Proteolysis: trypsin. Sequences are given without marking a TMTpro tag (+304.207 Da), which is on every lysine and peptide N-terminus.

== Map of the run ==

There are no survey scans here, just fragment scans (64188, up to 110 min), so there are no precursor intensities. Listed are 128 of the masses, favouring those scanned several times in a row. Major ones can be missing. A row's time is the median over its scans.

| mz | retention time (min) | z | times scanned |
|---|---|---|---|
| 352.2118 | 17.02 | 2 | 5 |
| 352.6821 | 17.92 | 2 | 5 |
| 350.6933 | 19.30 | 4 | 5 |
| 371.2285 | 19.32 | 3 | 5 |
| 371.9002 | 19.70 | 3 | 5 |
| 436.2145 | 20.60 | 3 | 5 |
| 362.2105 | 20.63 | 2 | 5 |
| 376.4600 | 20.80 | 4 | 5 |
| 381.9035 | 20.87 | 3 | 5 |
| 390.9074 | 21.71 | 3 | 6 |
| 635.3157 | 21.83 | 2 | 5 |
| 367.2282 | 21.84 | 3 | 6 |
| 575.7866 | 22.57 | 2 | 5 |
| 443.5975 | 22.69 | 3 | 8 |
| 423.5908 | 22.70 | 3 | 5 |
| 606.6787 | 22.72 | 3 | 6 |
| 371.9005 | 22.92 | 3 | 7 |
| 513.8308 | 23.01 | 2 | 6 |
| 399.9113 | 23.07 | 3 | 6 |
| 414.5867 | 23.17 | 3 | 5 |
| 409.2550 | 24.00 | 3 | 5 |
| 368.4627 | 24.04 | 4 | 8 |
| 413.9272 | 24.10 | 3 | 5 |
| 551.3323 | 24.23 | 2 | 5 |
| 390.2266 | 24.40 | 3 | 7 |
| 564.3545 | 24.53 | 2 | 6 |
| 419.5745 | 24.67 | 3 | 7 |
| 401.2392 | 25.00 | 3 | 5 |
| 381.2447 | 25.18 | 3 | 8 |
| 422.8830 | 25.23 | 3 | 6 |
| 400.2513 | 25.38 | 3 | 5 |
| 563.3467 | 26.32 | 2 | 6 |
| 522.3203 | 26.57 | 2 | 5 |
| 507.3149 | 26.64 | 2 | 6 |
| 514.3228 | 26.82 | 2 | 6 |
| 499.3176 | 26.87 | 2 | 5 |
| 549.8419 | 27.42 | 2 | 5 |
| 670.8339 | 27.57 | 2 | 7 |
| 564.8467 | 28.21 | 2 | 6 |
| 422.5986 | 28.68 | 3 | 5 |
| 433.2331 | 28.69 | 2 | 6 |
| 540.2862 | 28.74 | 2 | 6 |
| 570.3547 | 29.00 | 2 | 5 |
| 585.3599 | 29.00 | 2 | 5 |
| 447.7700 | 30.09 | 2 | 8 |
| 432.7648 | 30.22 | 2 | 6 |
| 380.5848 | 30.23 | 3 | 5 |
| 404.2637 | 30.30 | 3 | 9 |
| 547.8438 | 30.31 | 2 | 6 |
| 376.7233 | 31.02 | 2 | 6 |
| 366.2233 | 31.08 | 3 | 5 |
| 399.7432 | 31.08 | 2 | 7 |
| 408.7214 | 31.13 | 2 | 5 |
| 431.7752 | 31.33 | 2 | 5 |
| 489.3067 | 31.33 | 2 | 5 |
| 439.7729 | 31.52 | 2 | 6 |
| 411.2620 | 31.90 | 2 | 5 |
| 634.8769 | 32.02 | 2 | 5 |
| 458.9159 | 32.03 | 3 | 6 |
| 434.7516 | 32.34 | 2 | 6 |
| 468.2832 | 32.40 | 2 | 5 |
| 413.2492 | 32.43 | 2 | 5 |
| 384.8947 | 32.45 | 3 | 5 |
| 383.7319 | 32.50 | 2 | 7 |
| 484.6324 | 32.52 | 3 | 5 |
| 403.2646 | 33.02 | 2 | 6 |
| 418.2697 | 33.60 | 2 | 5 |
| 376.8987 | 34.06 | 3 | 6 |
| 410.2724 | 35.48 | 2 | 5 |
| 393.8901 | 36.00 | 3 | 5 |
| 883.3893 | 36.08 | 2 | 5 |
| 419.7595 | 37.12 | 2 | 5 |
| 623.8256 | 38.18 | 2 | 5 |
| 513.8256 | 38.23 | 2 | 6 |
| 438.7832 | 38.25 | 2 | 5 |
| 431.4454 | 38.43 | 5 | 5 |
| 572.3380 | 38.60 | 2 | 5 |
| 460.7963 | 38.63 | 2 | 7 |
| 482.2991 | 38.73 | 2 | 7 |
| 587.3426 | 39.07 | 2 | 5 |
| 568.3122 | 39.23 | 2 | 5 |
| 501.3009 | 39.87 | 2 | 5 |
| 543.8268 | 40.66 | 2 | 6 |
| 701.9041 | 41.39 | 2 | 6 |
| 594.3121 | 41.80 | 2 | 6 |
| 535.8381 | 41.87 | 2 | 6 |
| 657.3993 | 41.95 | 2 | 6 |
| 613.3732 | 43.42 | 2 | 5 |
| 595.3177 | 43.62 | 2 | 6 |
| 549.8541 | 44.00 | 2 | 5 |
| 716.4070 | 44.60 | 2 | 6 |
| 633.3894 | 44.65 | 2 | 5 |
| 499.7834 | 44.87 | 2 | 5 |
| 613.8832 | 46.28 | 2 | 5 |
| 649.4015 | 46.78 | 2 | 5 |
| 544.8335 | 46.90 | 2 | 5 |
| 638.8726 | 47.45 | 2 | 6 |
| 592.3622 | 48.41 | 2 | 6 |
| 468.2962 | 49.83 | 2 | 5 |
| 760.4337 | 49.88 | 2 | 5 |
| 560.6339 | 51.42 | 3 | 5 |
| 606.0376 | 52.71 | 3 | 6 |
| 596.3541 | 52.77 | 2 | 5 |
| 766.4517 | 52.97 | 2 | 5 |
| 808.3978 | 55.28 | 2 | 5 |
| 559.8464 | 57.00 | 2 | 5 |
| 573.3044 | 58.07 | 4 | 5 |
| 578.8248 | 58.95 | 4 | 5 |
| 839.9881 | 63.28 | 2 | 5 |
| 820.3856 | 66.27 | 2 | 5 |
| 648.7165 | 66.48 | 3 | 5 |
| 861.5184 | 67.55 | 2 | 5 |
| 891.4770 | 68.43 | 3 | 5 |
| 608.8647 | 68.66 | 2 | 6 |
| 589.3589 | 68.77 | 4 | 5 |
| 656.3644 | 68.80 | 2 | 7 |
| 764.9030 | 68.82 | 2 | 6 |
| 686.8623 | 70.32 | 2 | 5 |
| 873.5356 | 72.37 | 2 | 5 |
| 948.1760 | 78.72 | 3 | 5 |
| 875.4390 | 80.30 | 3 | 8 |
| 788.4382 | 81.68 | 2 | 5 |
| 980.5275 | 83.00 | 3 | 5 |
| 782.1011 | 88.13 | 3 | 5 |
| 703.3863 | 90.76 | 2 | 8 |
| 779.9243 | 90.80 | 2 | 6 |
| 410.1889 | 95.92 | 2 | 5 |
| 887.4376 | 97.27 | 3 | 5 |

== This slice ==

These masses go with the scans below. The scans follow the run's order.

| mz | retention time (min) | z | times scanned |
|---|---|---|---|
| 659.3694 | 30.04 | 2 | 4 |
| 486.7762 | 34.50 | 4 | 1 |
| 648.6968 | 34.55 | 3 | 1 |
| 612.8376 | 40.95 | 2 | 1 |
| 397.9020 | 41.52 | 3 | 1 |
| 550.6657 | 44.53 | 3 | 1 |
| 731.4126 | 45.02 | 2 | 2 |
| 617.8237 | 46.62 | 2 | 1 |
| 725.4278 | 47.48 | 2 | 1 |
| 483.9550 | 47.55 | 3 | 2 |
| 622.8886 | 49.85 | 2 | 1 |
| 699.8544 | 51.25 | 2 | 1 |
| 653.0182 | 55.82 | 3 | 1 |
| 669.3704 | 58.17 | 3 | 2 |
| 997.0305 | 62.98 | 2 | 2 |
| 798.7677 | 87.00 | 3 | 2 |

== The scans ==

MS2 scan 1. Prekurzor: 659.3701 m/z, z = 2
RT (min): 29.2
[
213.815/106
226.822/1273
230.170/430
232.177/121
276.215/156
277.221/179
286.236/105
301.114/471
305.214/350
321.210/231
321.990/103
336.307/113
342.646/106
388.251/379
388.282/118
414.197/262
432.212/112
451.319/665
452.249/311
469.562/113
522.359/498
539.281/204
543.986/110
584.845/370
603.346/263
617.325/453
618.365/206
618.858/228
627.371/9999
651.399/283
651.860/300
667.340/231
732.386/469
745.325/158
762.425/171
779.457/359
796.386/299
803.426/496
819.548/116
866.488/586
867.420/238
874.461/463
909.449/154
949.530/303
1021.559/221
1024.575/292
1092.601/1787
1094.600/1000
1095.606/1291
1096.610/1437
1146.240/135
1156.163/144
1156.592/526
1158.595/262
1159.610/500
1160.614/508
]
Peaks accounted for:
mz,ion
451.319,y(1) +K
651.399,y(3) +SP(ox)
779.457,y(5) +AG
866.488,y(6) +S
452.249,b(1) +M(ox)
539.281,b(2) +S
667.340,b(4) +AG
867.420,b(6) +SP(ox)
762.425,y(5)-NH3
627.371,p-CH4SO 2+
305.214,cleaved tag
Top hit: M(ox)SAGSP(ox)K, probability 0.40

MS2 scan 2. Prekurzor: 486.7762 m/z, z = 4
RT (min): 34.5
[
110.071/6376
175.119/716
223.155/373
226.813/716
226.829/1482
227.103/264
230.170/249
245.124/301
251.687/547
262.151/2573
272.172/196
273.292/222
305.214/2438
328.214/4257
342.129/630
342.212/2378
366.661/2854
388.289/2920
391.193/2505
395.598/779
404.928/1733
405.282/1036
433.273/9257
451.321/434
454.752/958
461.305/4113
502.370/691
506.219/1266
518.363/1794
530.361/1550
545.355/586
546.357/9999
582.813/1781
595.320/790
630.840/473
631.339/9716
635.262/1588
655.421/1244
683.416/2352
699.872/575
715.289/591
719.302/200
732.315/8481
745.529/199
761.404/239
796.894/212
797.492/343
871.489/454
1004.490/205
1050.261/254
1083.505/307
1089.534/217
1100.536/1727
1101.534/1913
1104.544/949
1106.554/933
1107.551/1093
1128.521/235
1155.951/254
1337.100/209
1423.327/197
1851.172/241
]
Peaks accounted for:
mz,ion
175.119,y(1) +R
262.151,y(2) +S
391.193,y(3) +E
506.219,y(4) +D
635.262,y(5) +E
732.315,y(6) +P
366.661,y(6) 2+
582.813,y(7) 2+ +K
631.339,y(8) 2+ +P
699.872,y(9) 2+ +H
433.273,b(1) +Q
546.357,b(2) +L
683.416,b(3) +H
342.212,b(3) 2+
404.928,b(5) 3+ +PK
655.421,b(6) 2+ +P
245.124,y(2)-NH3
715.289,y(6)-NH3
405.282,a(1)
518.363,a(2)
227.103,internal-PE
342.129,internal-PED
502.370,internal-PK-CO
530.361,internal-PK
871.489,internal-PKPED
110.071,imm H
305.214,cleaved tag
Top hit: QLHPKPEDESR, probability 0.99

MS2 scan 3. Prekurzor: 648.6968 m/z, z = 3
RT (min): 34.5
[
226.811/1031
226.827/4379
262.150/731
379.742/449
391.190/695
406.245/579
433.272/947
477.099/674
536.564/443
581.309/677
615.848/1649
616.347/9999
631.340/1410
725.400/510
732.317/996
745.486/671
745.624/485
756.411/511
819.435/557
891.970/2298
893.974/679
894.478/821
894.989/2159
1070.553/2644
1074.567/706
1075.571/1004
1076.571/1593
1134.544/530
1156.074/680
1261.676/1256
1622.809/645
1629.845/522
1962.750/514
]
Same neutral mass as scan 2, at another charge and at about the same time. The peaks in common include scan 2's b(1), y(2), y(3), y(6) and y(8) 2+.
Peaks accounted for:
mz,ion
262.150,y(2) +SR
391.190,y(3) +E
732.317,y(6) +PED
1261.676,y(8) +PK
631.340,y(8) 2+
756.411,y(10) 2+ +LH
433.272,b(1) +Q
Top hit: QLHPKPEDESR, probability 0.99

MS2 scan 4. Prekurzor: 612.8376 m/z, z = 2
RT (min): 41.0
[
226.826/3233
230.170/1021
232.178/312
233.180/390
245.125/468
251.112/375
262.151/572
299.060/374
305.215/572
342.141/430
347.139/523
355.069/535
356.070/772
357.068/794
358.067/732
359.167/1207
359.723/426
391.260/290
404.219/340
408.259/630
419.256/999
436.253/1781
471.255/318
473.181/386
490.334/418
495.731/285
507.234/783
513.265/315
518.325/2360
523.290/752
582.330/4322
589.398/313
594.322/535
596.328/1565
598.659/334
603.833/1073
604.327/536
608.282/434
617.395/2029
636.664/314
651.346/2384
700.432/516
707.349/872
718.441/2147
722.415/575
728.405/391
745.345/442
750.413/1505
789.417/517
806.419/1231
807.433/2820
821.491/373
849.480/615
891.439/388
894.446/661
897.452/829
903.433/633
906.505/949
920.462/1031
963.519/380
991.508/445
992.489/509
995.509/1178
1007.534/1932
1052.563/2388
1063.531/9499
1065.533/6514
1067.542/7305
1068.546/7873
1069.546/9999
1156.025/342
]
Peaks accounted for:
mz,ion
262.151,y(2) +SR
507.234,y(4) +MN
608.282,y(5) +T
707.349,y(6) +V
806.419,y(7) +V
419.256,b(1) +N
518.325,b(2) +V
617.395,b(3) +V
718.441,b(4) +T
849.480,b(5) +M
963.519,b(6) +N
245.125,y(2)-NH3
359.167,y(3)-NH3
700.432,b(4)-H2O
391.260,a(1)
490.334,a(2)
589.398,a(3)
821.491,a(5)
603.833,p-H2O 2+
604.327,p-NH3 2+
305.215,cleaved tag
Top hit: NVVTMNSR, probability 0.99

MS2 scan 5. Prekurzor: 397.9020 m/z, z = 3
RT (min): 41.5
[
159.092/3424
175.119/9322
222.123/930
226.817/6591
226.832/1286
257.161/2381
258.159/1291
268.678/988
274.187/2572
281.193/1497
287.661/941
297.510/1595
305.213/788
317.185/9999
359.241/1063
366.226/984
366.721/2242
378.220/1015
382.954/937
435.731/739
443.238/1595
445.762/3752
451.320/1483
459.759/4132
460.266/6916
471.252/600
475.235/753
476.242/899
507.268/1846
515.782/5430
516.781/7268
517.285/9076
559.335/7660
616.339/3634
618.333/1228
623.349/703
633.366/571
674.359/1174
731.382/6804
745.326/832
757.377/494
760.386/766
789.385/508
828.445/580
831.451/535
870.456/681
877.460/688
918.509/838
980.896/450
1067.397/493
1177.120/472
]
Peaks accounted for:
mz,ion
175.119,y(1) +R
274.187,y(2) +V
460.266,y(3) +W
559.335,y(4) +V
674.359,y(5) +D
731.382,y(6) +G
633.366,b(3) +RGD
317.185,b(3) 2+
366.721,b(4) 2+ +V
918.509,b(5) +W
459.759,b(5) 2+
257.161,y(2)-NH3
443.238,y(3)-NH3
222.123,y(3)-NH3 2+
616.339,b(3)-NH3
159.092,imm W
305.213,cleaved tag
Top hit: RGDVWVR, probability 0.99

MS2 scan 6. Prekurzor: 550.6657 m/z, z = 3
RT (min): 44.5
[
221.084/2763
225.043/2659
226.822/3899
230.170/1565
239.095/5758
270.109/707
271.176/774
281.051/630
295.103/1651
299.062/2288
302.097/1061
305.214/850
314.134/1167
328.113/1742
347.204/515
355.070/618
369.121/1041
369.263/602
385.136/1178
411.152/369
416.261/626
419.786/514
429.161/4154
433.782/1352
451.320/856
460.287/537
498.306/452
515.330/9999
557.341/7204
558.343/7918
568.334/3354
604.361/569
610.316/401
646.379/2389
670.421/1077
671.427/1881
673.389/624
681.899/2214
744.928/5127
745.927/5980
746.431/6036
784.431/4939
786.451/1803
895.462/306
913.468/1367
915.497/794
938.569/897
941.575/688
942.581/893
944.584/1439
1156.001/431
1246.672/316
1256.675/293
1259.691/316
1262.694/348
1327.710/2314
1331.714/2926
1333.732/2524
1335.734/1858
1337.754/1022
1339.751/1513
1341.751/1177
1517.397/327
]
Peaks accounted for:
mz,ion
416.261,y(4)
515.330,y(5) +V
784.431,y(8) +PGD
913.468,y(9) +E
369.263,b(1) 2+ +K
433.782,b(2) 2+ +E
568.334,b(5) 2+ +PGD
646.379,b(7) 2+ +VG
681.899,b(8) 2+ +A
271.176,y(2)-NH3
498.306,y(5)-NH3
895.462,y(9)-H2O
673.389,b(8)-NH3 2+
270.109,internal-PGD
305.214,cleaved tag
Top hit: KEPGDVGAIR, probability 0.99

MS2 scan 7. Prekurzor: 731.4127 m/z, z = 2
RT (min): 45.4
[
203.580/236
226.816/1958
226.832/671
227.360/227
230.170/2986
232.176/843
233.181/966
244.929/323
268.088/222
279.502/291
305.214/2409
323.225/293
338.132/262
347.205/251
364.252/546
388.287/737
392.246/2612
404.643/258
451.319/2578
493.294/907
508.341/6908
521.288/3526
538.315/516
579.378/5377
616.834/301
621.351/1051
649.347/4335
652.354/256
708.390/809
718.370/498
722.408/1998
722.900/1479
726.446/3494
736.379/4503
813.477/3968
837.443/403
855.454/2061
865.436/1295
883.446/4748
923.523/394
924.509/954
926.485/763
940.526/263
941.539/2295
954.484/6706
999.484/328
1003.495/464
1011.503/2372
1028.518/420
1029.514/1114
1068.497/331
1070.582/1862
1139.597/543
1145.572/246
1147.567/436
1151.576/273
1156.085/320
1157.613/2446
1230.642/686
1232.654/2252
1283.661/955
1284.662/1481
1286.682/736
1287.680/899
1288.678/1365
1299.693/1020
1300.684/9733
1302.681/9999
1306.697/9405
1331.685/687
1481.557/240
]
Peaks accounted for:
mz,ion
451.319,y(1) +K
508.341,y(2) +G
579.378,y(3) +A
726.446,y(4) +F
813.477,y(5) +S
941.539,y(6) +Q
1070.582,y(7) +E
392.246,b(1) +S
521.288,b(2) +E
649.347,b(3) +Q
736.379,b(4) +S
883.446,b(5) +F
954.484,b(6) +A
1011.503,b(7) +G
923.523,y(6)-H2O
924.509,y(6)-NH3
718.370,b(4)-H2O
865.436,b(5)-H2O
364.252,a(1)
493.294,a(2)
621.351,a(3)
855.454,a(5)
926.485,a(6)
722.408,p-H2O 2+
722.900,p-NH3 2+
305.214,cleaved tag
Top hit: SEQSFAGK, probability 0.99

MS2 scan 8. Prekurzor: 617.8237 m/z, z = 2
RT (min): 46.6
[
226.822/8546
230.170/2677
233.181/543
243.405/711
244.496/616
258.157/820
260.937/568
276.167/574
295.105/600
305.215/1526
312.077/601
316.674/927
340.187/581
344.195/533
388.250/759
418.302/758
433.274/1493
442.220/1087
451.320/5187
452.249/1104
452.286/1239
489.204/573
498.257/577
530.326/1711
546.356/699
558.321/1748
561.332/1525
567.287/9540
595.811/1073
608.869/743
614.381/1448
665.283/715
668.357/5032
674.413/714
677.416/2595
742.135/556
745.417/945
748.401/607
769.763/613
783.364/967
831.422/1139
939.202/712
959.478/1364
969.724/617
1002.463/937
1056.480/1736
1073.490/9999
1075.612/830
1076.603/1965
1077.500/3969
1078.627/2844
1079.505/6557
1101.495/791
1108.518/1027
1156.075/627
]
Peaks accounted for:
mz,ion
276.167,y(2) +TR
567.287,y(4) +YQ
783.364,y(6) +TD
452.286,b(1) +F
668.357,b(3) +TD
831.422,b(4) +Y
959.478,b(5) +Q
258.157,y(2)-H2O
665.283,y(5)-NH3
305.215,cleaved tag
Top hit: FTDYQTR, probability 0.85

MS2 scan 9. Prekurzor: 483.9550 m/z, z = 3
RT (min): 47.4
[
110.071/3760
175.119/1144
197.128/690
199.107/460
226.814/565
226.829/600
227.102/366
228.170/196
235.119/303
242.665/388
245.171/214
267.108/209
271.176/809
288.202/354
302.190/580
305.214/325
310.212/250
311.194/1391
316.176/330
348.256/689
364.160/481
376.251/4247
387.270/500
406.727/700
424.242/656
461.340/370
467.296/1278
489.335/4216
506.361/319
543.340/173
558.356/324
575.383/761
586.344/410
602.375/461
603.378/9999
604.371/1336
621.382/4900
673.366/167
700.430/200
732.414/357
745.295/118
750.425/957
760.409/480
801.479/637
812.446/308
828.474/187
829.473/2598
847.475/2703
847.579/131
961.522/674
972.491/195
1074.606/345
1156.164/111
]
Peaks accounted for:
mz,ion
175.119,y(1) +R
288.202,y(2) +I
387.270,y(3) +V
242.665,y(4) 2+ +P
621.382,y(5) +H
311.194,y(5) 2+
750.425,y(6) +E
847.475,y(7) +P
424.242,y(7) 2+
961.522,y(8) +N
1074.606,y(9) +L
376.251,b(1) +A
489.335,b(2) +L
603.378,b(3) +N
700.430,b(4) +P
829.473,b(5) +E
271.176,y(2)-NH3
467.296,y(4)-NH3
732.414,y(6)-H2O
812.446,b(5)-NH3
348.256,a(1)
461.340,a(2)
575.383,a(3)
801.479,a(5)
197.128,internal-PV
199.107,internal-PE-CO
227.102,internal-PE
235.119,internal-HP
267.108,internal-EH
310.212,internal-PVI
364.160,internal-PEH
673.366,internal-PEHPVI
110.071,imm H
305.214,cleaved tag
Top hit: ALNPEHPVIR, probability 0.99

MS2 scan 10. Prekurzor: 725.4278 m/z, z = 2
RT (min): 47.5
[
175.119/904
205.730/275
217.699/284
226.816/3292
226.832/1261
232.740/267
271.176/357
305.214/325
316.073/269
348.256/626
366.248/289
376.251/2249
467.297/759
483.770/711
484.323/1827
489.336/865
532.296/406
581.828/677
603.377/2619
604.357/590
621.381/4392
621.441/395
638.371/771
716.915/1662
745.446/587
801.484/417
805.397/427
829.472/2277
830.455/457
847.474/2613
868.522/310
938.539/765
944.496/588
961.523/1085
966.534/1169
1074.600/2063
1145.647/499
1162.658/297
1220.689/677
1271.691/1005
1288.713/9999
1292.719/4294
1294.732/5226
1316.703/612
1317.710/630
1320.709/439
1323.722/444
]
The same neutral mass as scan 9, in a different charge state and at about the same time. Recurring here: scan 9's b(2), b(3), b(5), y(1), y(5), y(7), y(8) and y(9).
Peaks accounted for:
mz,ion
175.119,y(1) +R
484.323,y(4) +PVI
621.381,y(5) +H
847.474,y(7) +PE
961.523,y(8) +N
1074.600,y(9) +L
376.251,b(1) +A
489.336,b(2) +L
603.377,b(3) +N
829.472,b(5) +PE
966.534,b(6) +H
483.770,b(6) 2+
532.296,b(7) 2+ +P
1162.658,b(8) +V
581.828,b(8) 2+
638.371,b(9) 2+ +I
271.176,y(2)-NH3
467.297,y(4)-NH3
604.357,y(5)-NH3
830.455,y(7)-NH3
944.496,y(8)-NH3
348.256,a(1)
938.539,a(6)
716.915,p-NH3 2+
305.214,cleaved tag
Top hit: ALNPEHPVIR, probability 0.99

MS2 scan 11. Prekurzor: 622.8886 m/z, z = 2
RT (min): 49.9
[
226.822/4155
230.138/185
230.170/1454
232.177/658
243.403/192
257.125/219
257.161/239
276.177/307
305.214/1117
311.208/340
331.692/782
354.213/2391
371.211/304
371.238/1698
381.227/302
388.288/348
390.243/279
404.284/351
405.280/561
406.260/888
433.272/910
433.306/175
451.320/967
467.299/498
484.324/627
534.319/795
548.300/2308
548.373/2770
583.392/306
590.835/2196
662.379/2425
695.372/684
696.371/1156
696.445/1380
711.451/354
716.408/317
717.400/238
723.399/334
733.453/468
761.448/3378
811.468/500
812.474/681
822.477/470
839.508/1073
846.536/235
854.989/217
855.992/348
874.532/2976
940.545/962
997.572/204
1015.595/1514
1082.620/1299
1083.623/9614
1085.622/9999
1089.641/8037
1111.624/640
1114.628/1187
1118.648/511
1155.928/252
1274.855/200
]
Peaks accounted for:
mz,ion
371.238,y(3) +PVR
484.324,y(4) +L
583.392,y(5) +V
711.451,y(6) +Q
839.508,y(7) +Q
406.260,b(1) +T
534.319,b(2) +Q
662.379,b(3) +Q
761.448,b(4) +V
874.532,b(5) +L
257.161,y(2)-NH3
354.213,y(3)-NH3
467.299,y(4)-NH3
822.477,y(7)-NH3
733.453,a(4)
846.536,a(5)
305.214,cleaved tag
Top hit: TQQVLPVR, probability 0.98

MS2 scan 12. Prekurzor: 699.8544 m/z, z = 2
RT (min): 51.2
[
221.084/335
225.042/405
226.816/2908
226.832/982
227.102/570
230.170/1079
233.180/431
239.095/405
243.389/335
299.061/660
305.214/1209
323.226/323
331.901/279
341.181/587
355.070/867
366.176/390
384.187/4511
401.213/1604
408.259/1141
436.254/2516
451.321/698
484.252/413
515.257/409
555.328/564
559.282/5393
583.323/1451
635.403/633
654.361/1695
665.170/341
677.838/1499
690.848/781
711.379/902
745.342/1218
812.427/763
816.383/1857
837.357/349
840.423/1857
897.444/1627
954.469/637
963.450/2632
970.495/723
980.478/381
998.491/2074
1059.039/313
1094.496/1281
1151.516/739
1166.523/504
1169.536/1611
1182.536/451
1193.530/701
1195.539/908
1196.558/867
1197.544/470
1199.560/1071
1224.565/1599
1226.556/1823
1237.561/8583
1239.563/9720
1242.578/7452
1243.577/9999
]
Peaks accounted for:
mz,ion
401.213,y(3) +PER
559.282,y(5) +GT
745.342,y(7) +GE
816.383,y(8) +A
963.450,y(9) +F
436.254,b(1) +M
583.323,b(2) +F
654.361,b(3) +A
711.379,b(4) +G
840.423,b(5) +E
897.444,b(6) +G
998.491,b(7) +T
384.187,y(3)-NH3
484.252,y(4)-H2O
980.478,b(7)-H2O
408.259,a(1)
555.328,a(2)
812.427,a(5)
970.495,a(7)
690.848,p-H2O 2+
305.214,cleaved tag
Top hit: MFAGEGTPER, probability 0.99

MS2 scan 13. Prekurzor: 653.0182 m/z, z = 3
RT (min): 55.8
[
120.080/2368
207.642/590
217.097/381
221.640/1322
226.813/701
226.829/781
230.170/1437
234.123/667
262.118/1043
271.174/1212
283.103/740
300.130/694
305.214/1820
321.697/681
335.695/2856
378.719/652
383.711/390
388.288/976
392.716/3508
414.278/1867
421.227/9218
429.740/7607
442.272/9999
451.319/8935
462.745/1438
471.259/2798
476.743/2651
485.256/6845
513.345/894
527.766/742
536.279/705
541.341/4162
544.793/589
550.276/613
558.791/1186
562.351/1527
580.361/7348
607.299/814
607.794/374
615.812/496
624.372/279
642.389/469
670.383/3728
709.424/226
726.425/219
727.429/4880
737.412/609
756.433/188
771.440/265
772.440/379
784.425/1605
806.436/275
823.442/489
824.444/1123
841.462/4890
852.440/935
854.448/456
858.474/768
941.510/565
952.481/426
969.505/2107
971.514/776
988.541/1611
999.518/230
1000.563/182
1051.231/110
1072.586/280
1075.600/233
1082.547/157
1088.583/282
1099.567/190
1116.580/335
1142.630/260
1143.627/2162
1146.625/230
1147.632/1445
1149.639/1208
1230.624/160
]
Peaks accounted for:
mz,ion
451.319,y(1) +K
580.361,y(2) +E
727.429,y(3) +F
988.541,y(5) +FN
442.272,b(1) +H
221.640,b(1) 2+
541.341,b(2) +V
271.174,b(2) 2+
670.383,b(3) +E
335.695,b(3) 2+
784.425,b(4) +N
392.716,b(4) 2+
421.227,b(5) 2+ +G
969.505,b(6) +Q
485.256,b(6) 2+
1116.580,b(7) +F
558.791,b(7) 2+
1230.624,b(8) +N
615.812,b(8) 2+
562.351,y(2)-H2O
709.424,y(3)-H2O
824.444,y(4)-NH3
971.514,y(5)-NH3
383.711,b(4)-H2O 2+
823.442,b(5)-H2O
952.481,b(6)-NH3
476.743,b(6)-NH3 2+
550.276,b(7)-NH3 2+
607.299,b(8)-NH3 2+
414.278,a(1)
513.345,a(2)
642.389,a(3)
756.433,a(4)
941.510,a(6)
1088.583,a(7)
234.123,internal-FN-CO
262.118,internal-FN
300.130,internal-NGQ
120.080,imm F
305.214,cleaved tag
Top hit: HVENGQFNFEK, probability 0.99

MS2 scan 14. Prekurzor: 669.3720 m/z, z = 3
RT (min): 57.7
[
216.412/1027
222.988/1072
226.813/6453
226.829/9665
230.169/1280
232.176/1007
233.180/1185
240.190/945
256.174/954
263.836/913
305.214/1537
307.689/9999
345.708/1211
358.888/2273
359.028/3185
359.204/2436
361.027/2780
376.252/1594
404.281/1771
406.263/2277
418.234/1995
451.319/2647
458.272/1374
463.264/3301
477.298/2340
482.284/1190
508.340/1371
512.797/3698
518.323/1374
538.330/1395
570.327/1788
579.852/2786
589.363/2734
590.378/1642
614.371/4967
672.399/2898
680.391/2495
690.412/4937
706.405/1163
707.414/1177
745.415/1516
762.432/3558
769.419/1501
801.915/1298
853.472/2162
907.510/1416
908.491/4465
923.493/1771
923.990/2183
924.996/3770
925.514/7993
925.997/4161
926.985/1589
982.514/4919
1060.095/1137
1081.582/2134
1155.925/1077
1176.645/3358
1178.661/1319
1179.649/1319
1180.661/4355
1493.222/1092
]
Peaks accounted for:
mz,ion
359.204,y(3) +PSR
614.371,y(5) +VR
307.689,y(5) 2+
925.514,y(8) +PVD
463.264,y(8) 2+
512.797,y(9) 2+ +V
801.915,y(15) 2+
404.281,b(1) +V
518.323,b(3) +GG
589.363,b(4) +A
690.412,b(5) +T
853.472,b(6) +Y
982.514,b(7) +Q(deam)
1081.582,b(8) +V
907.510,y(8)-H2O
908.491,y(8)-NH3
672.399,b(5)-H2O
256.174,internal-VR
305.214,cleaved tag
Top hit: VGGATYQ(deam)VPVDVRPSR, probability 0.99

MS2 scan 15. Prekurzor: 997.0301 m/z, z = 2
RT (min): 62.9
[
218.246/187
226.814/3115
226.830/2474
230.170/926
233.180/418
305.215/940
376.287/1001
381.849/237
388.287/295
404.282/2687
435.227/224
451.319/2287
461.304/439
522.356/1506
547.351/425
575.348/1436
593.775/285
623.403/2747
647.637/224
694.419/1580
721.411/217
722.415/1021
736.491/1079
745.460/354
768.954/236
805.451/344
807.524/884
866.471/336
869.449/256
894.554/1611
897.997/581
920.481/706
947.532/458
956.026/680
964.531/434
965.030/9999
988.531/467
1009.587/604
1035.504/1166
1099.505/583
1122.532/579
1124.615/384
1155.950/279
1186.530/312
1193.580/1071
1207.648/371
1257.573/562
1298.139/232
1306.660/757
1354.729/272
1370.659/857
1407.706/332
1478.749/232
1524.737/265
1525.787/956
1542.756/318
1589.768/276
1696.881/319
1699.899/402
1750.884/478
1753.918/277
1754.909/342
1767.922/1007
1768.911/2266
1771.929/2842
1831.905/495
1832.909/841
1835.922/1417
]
Peaks accounted for:
mz,ion
451.319,y(1) +K
522.356,y(2) +A
623.403,y(3) +T
736.491,y(4) +I
807.524,y(5) +A
894.554,y(6) +S
1009.587,y(7) +D
1124.615,y(8) +D
1589.768,y(12)
404.282,b(1) +V
461.304,b(2) +G
575.348,b(3) +N
722.415,b(4) +F
869.449,b(5) +M(ox)
1099.505,b(7) +DD
1186.530,b(8) +S
1257.573,b(9) +A
1370.659,b(10) +I
1542.756,b(12) +TA
1207.648,y(9)-CH4SO
1525.787,y(12)-CH4SO
805.451,b(5)-CH4SO
920.481,b(6)-CH4SO
1035.504,b(7)-CH4SO
1122.532,b(8)-CH4SO
1193.580,b(9)-CH4SO
1306.660,b(10)-CH4SO
1407.706,b(11)-CH4SO
1478.749,b(12)-CH4SO
1524.737,b(12)-H2O
376.287,a(1)
547.351,a(3)
694.419,a(4)
965.030,p-CH4SO 2+
305.215,cleaved tag
Top hit: VGNFM(ox)DDSAITAK, probability 0.99

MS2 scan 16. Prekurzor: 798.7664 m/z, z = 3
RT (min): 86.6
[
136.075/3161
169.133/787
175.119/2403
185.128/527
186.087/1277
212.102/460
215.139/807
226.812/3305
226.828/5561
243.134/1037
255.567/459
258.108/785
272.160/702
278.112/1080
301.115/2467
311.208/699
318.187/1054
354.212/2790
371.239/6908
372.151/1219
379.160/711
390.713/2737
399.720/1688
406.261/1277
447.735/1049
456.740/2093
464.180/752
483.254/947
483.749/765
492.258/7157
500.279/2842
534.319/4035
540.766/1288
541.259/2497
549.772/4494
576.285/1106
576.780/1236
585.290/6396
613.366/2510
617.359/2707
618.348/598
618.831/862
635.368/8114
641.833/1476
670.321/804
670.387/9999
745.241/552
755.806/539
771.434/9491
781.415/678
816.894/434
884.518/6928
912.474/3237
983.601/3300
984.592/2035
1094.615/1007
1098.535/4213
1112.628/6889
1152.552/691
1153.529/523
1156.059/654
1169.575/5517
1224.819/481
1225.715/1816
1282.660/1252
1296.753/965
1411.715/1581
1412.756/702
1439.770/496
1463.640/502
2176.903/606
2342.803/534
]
Peaks accounted for:
mz,ion
175.119,y(1) +R
371.239,y(3) +PV
500.279,y(4) +E
613.366,y(5) +L
670.387,y(6) +G
771.434,y(7) +T
884.518,y(8) +L
1112.628,y(10) +EV
1225.715,y(11) +I
1296.753,y(12) +A
406.261,b(1) +T
534.319,b(2) +Q
635.368,b(3) +T
912.474,b(5) +YN
1098.535,b(7) +AD
1169.575,b(8) +A
1282.660,b(9) +I
354.212,y(3)-NH3
483.254,y(4)-NH3
1094.615,y(10)-H2O
617.359,b(3)-H2O
1152.552,b(8)-NH3
185.128,internal-AI
186.087,internal-NA
215.139,internal-LT
243.134,internal-IE
258.108,internal-ADA
272.160,internal-LTG
278.112,internal-YN
301.115,internal-NAD
372.151,internal-NADA
379.160,internal-TYN
464.180,internal-YNAD
136.075,imm Y
Top hit: TQTYNADAIEVLTGLEPVR, probability 0.99

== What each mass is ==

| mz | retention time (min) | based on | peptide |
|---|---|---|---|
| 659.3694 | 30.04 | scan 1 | M(ox)SAGSP(ox)K (only a guess) |
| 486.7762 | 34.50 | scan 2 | QLHPKPEDESR |
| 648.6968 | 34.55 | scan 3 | QLHPKPEDESR |
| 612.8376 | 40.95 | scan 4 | NVVTMNSR |
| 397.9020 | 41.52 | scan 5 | RGDVWVR |
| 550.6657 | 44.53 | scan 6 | KEPGDVGAIR |
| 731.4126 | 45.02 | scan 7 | SEQSFAGK |
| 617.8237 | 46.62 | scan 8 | FTDYQTR |
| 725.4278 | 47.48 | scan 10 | ALNPEHPVIR |
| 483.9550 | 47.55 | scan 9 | ALNPEHPVIR |
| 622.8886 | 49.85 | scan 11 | TQQVLPVR |
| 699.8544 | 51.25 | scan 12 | MFAGEGTPER |
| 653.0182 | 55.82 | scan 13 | HVENGQFNFEK |
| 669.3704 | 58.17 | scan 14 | VGGATYQ(deam)VPVDVRPSR |
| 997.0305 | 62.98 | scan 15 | VGNFM(ox)DDSAITAK |
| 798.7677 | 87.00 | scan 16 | TQTYNADAIEVLTGLEPVR |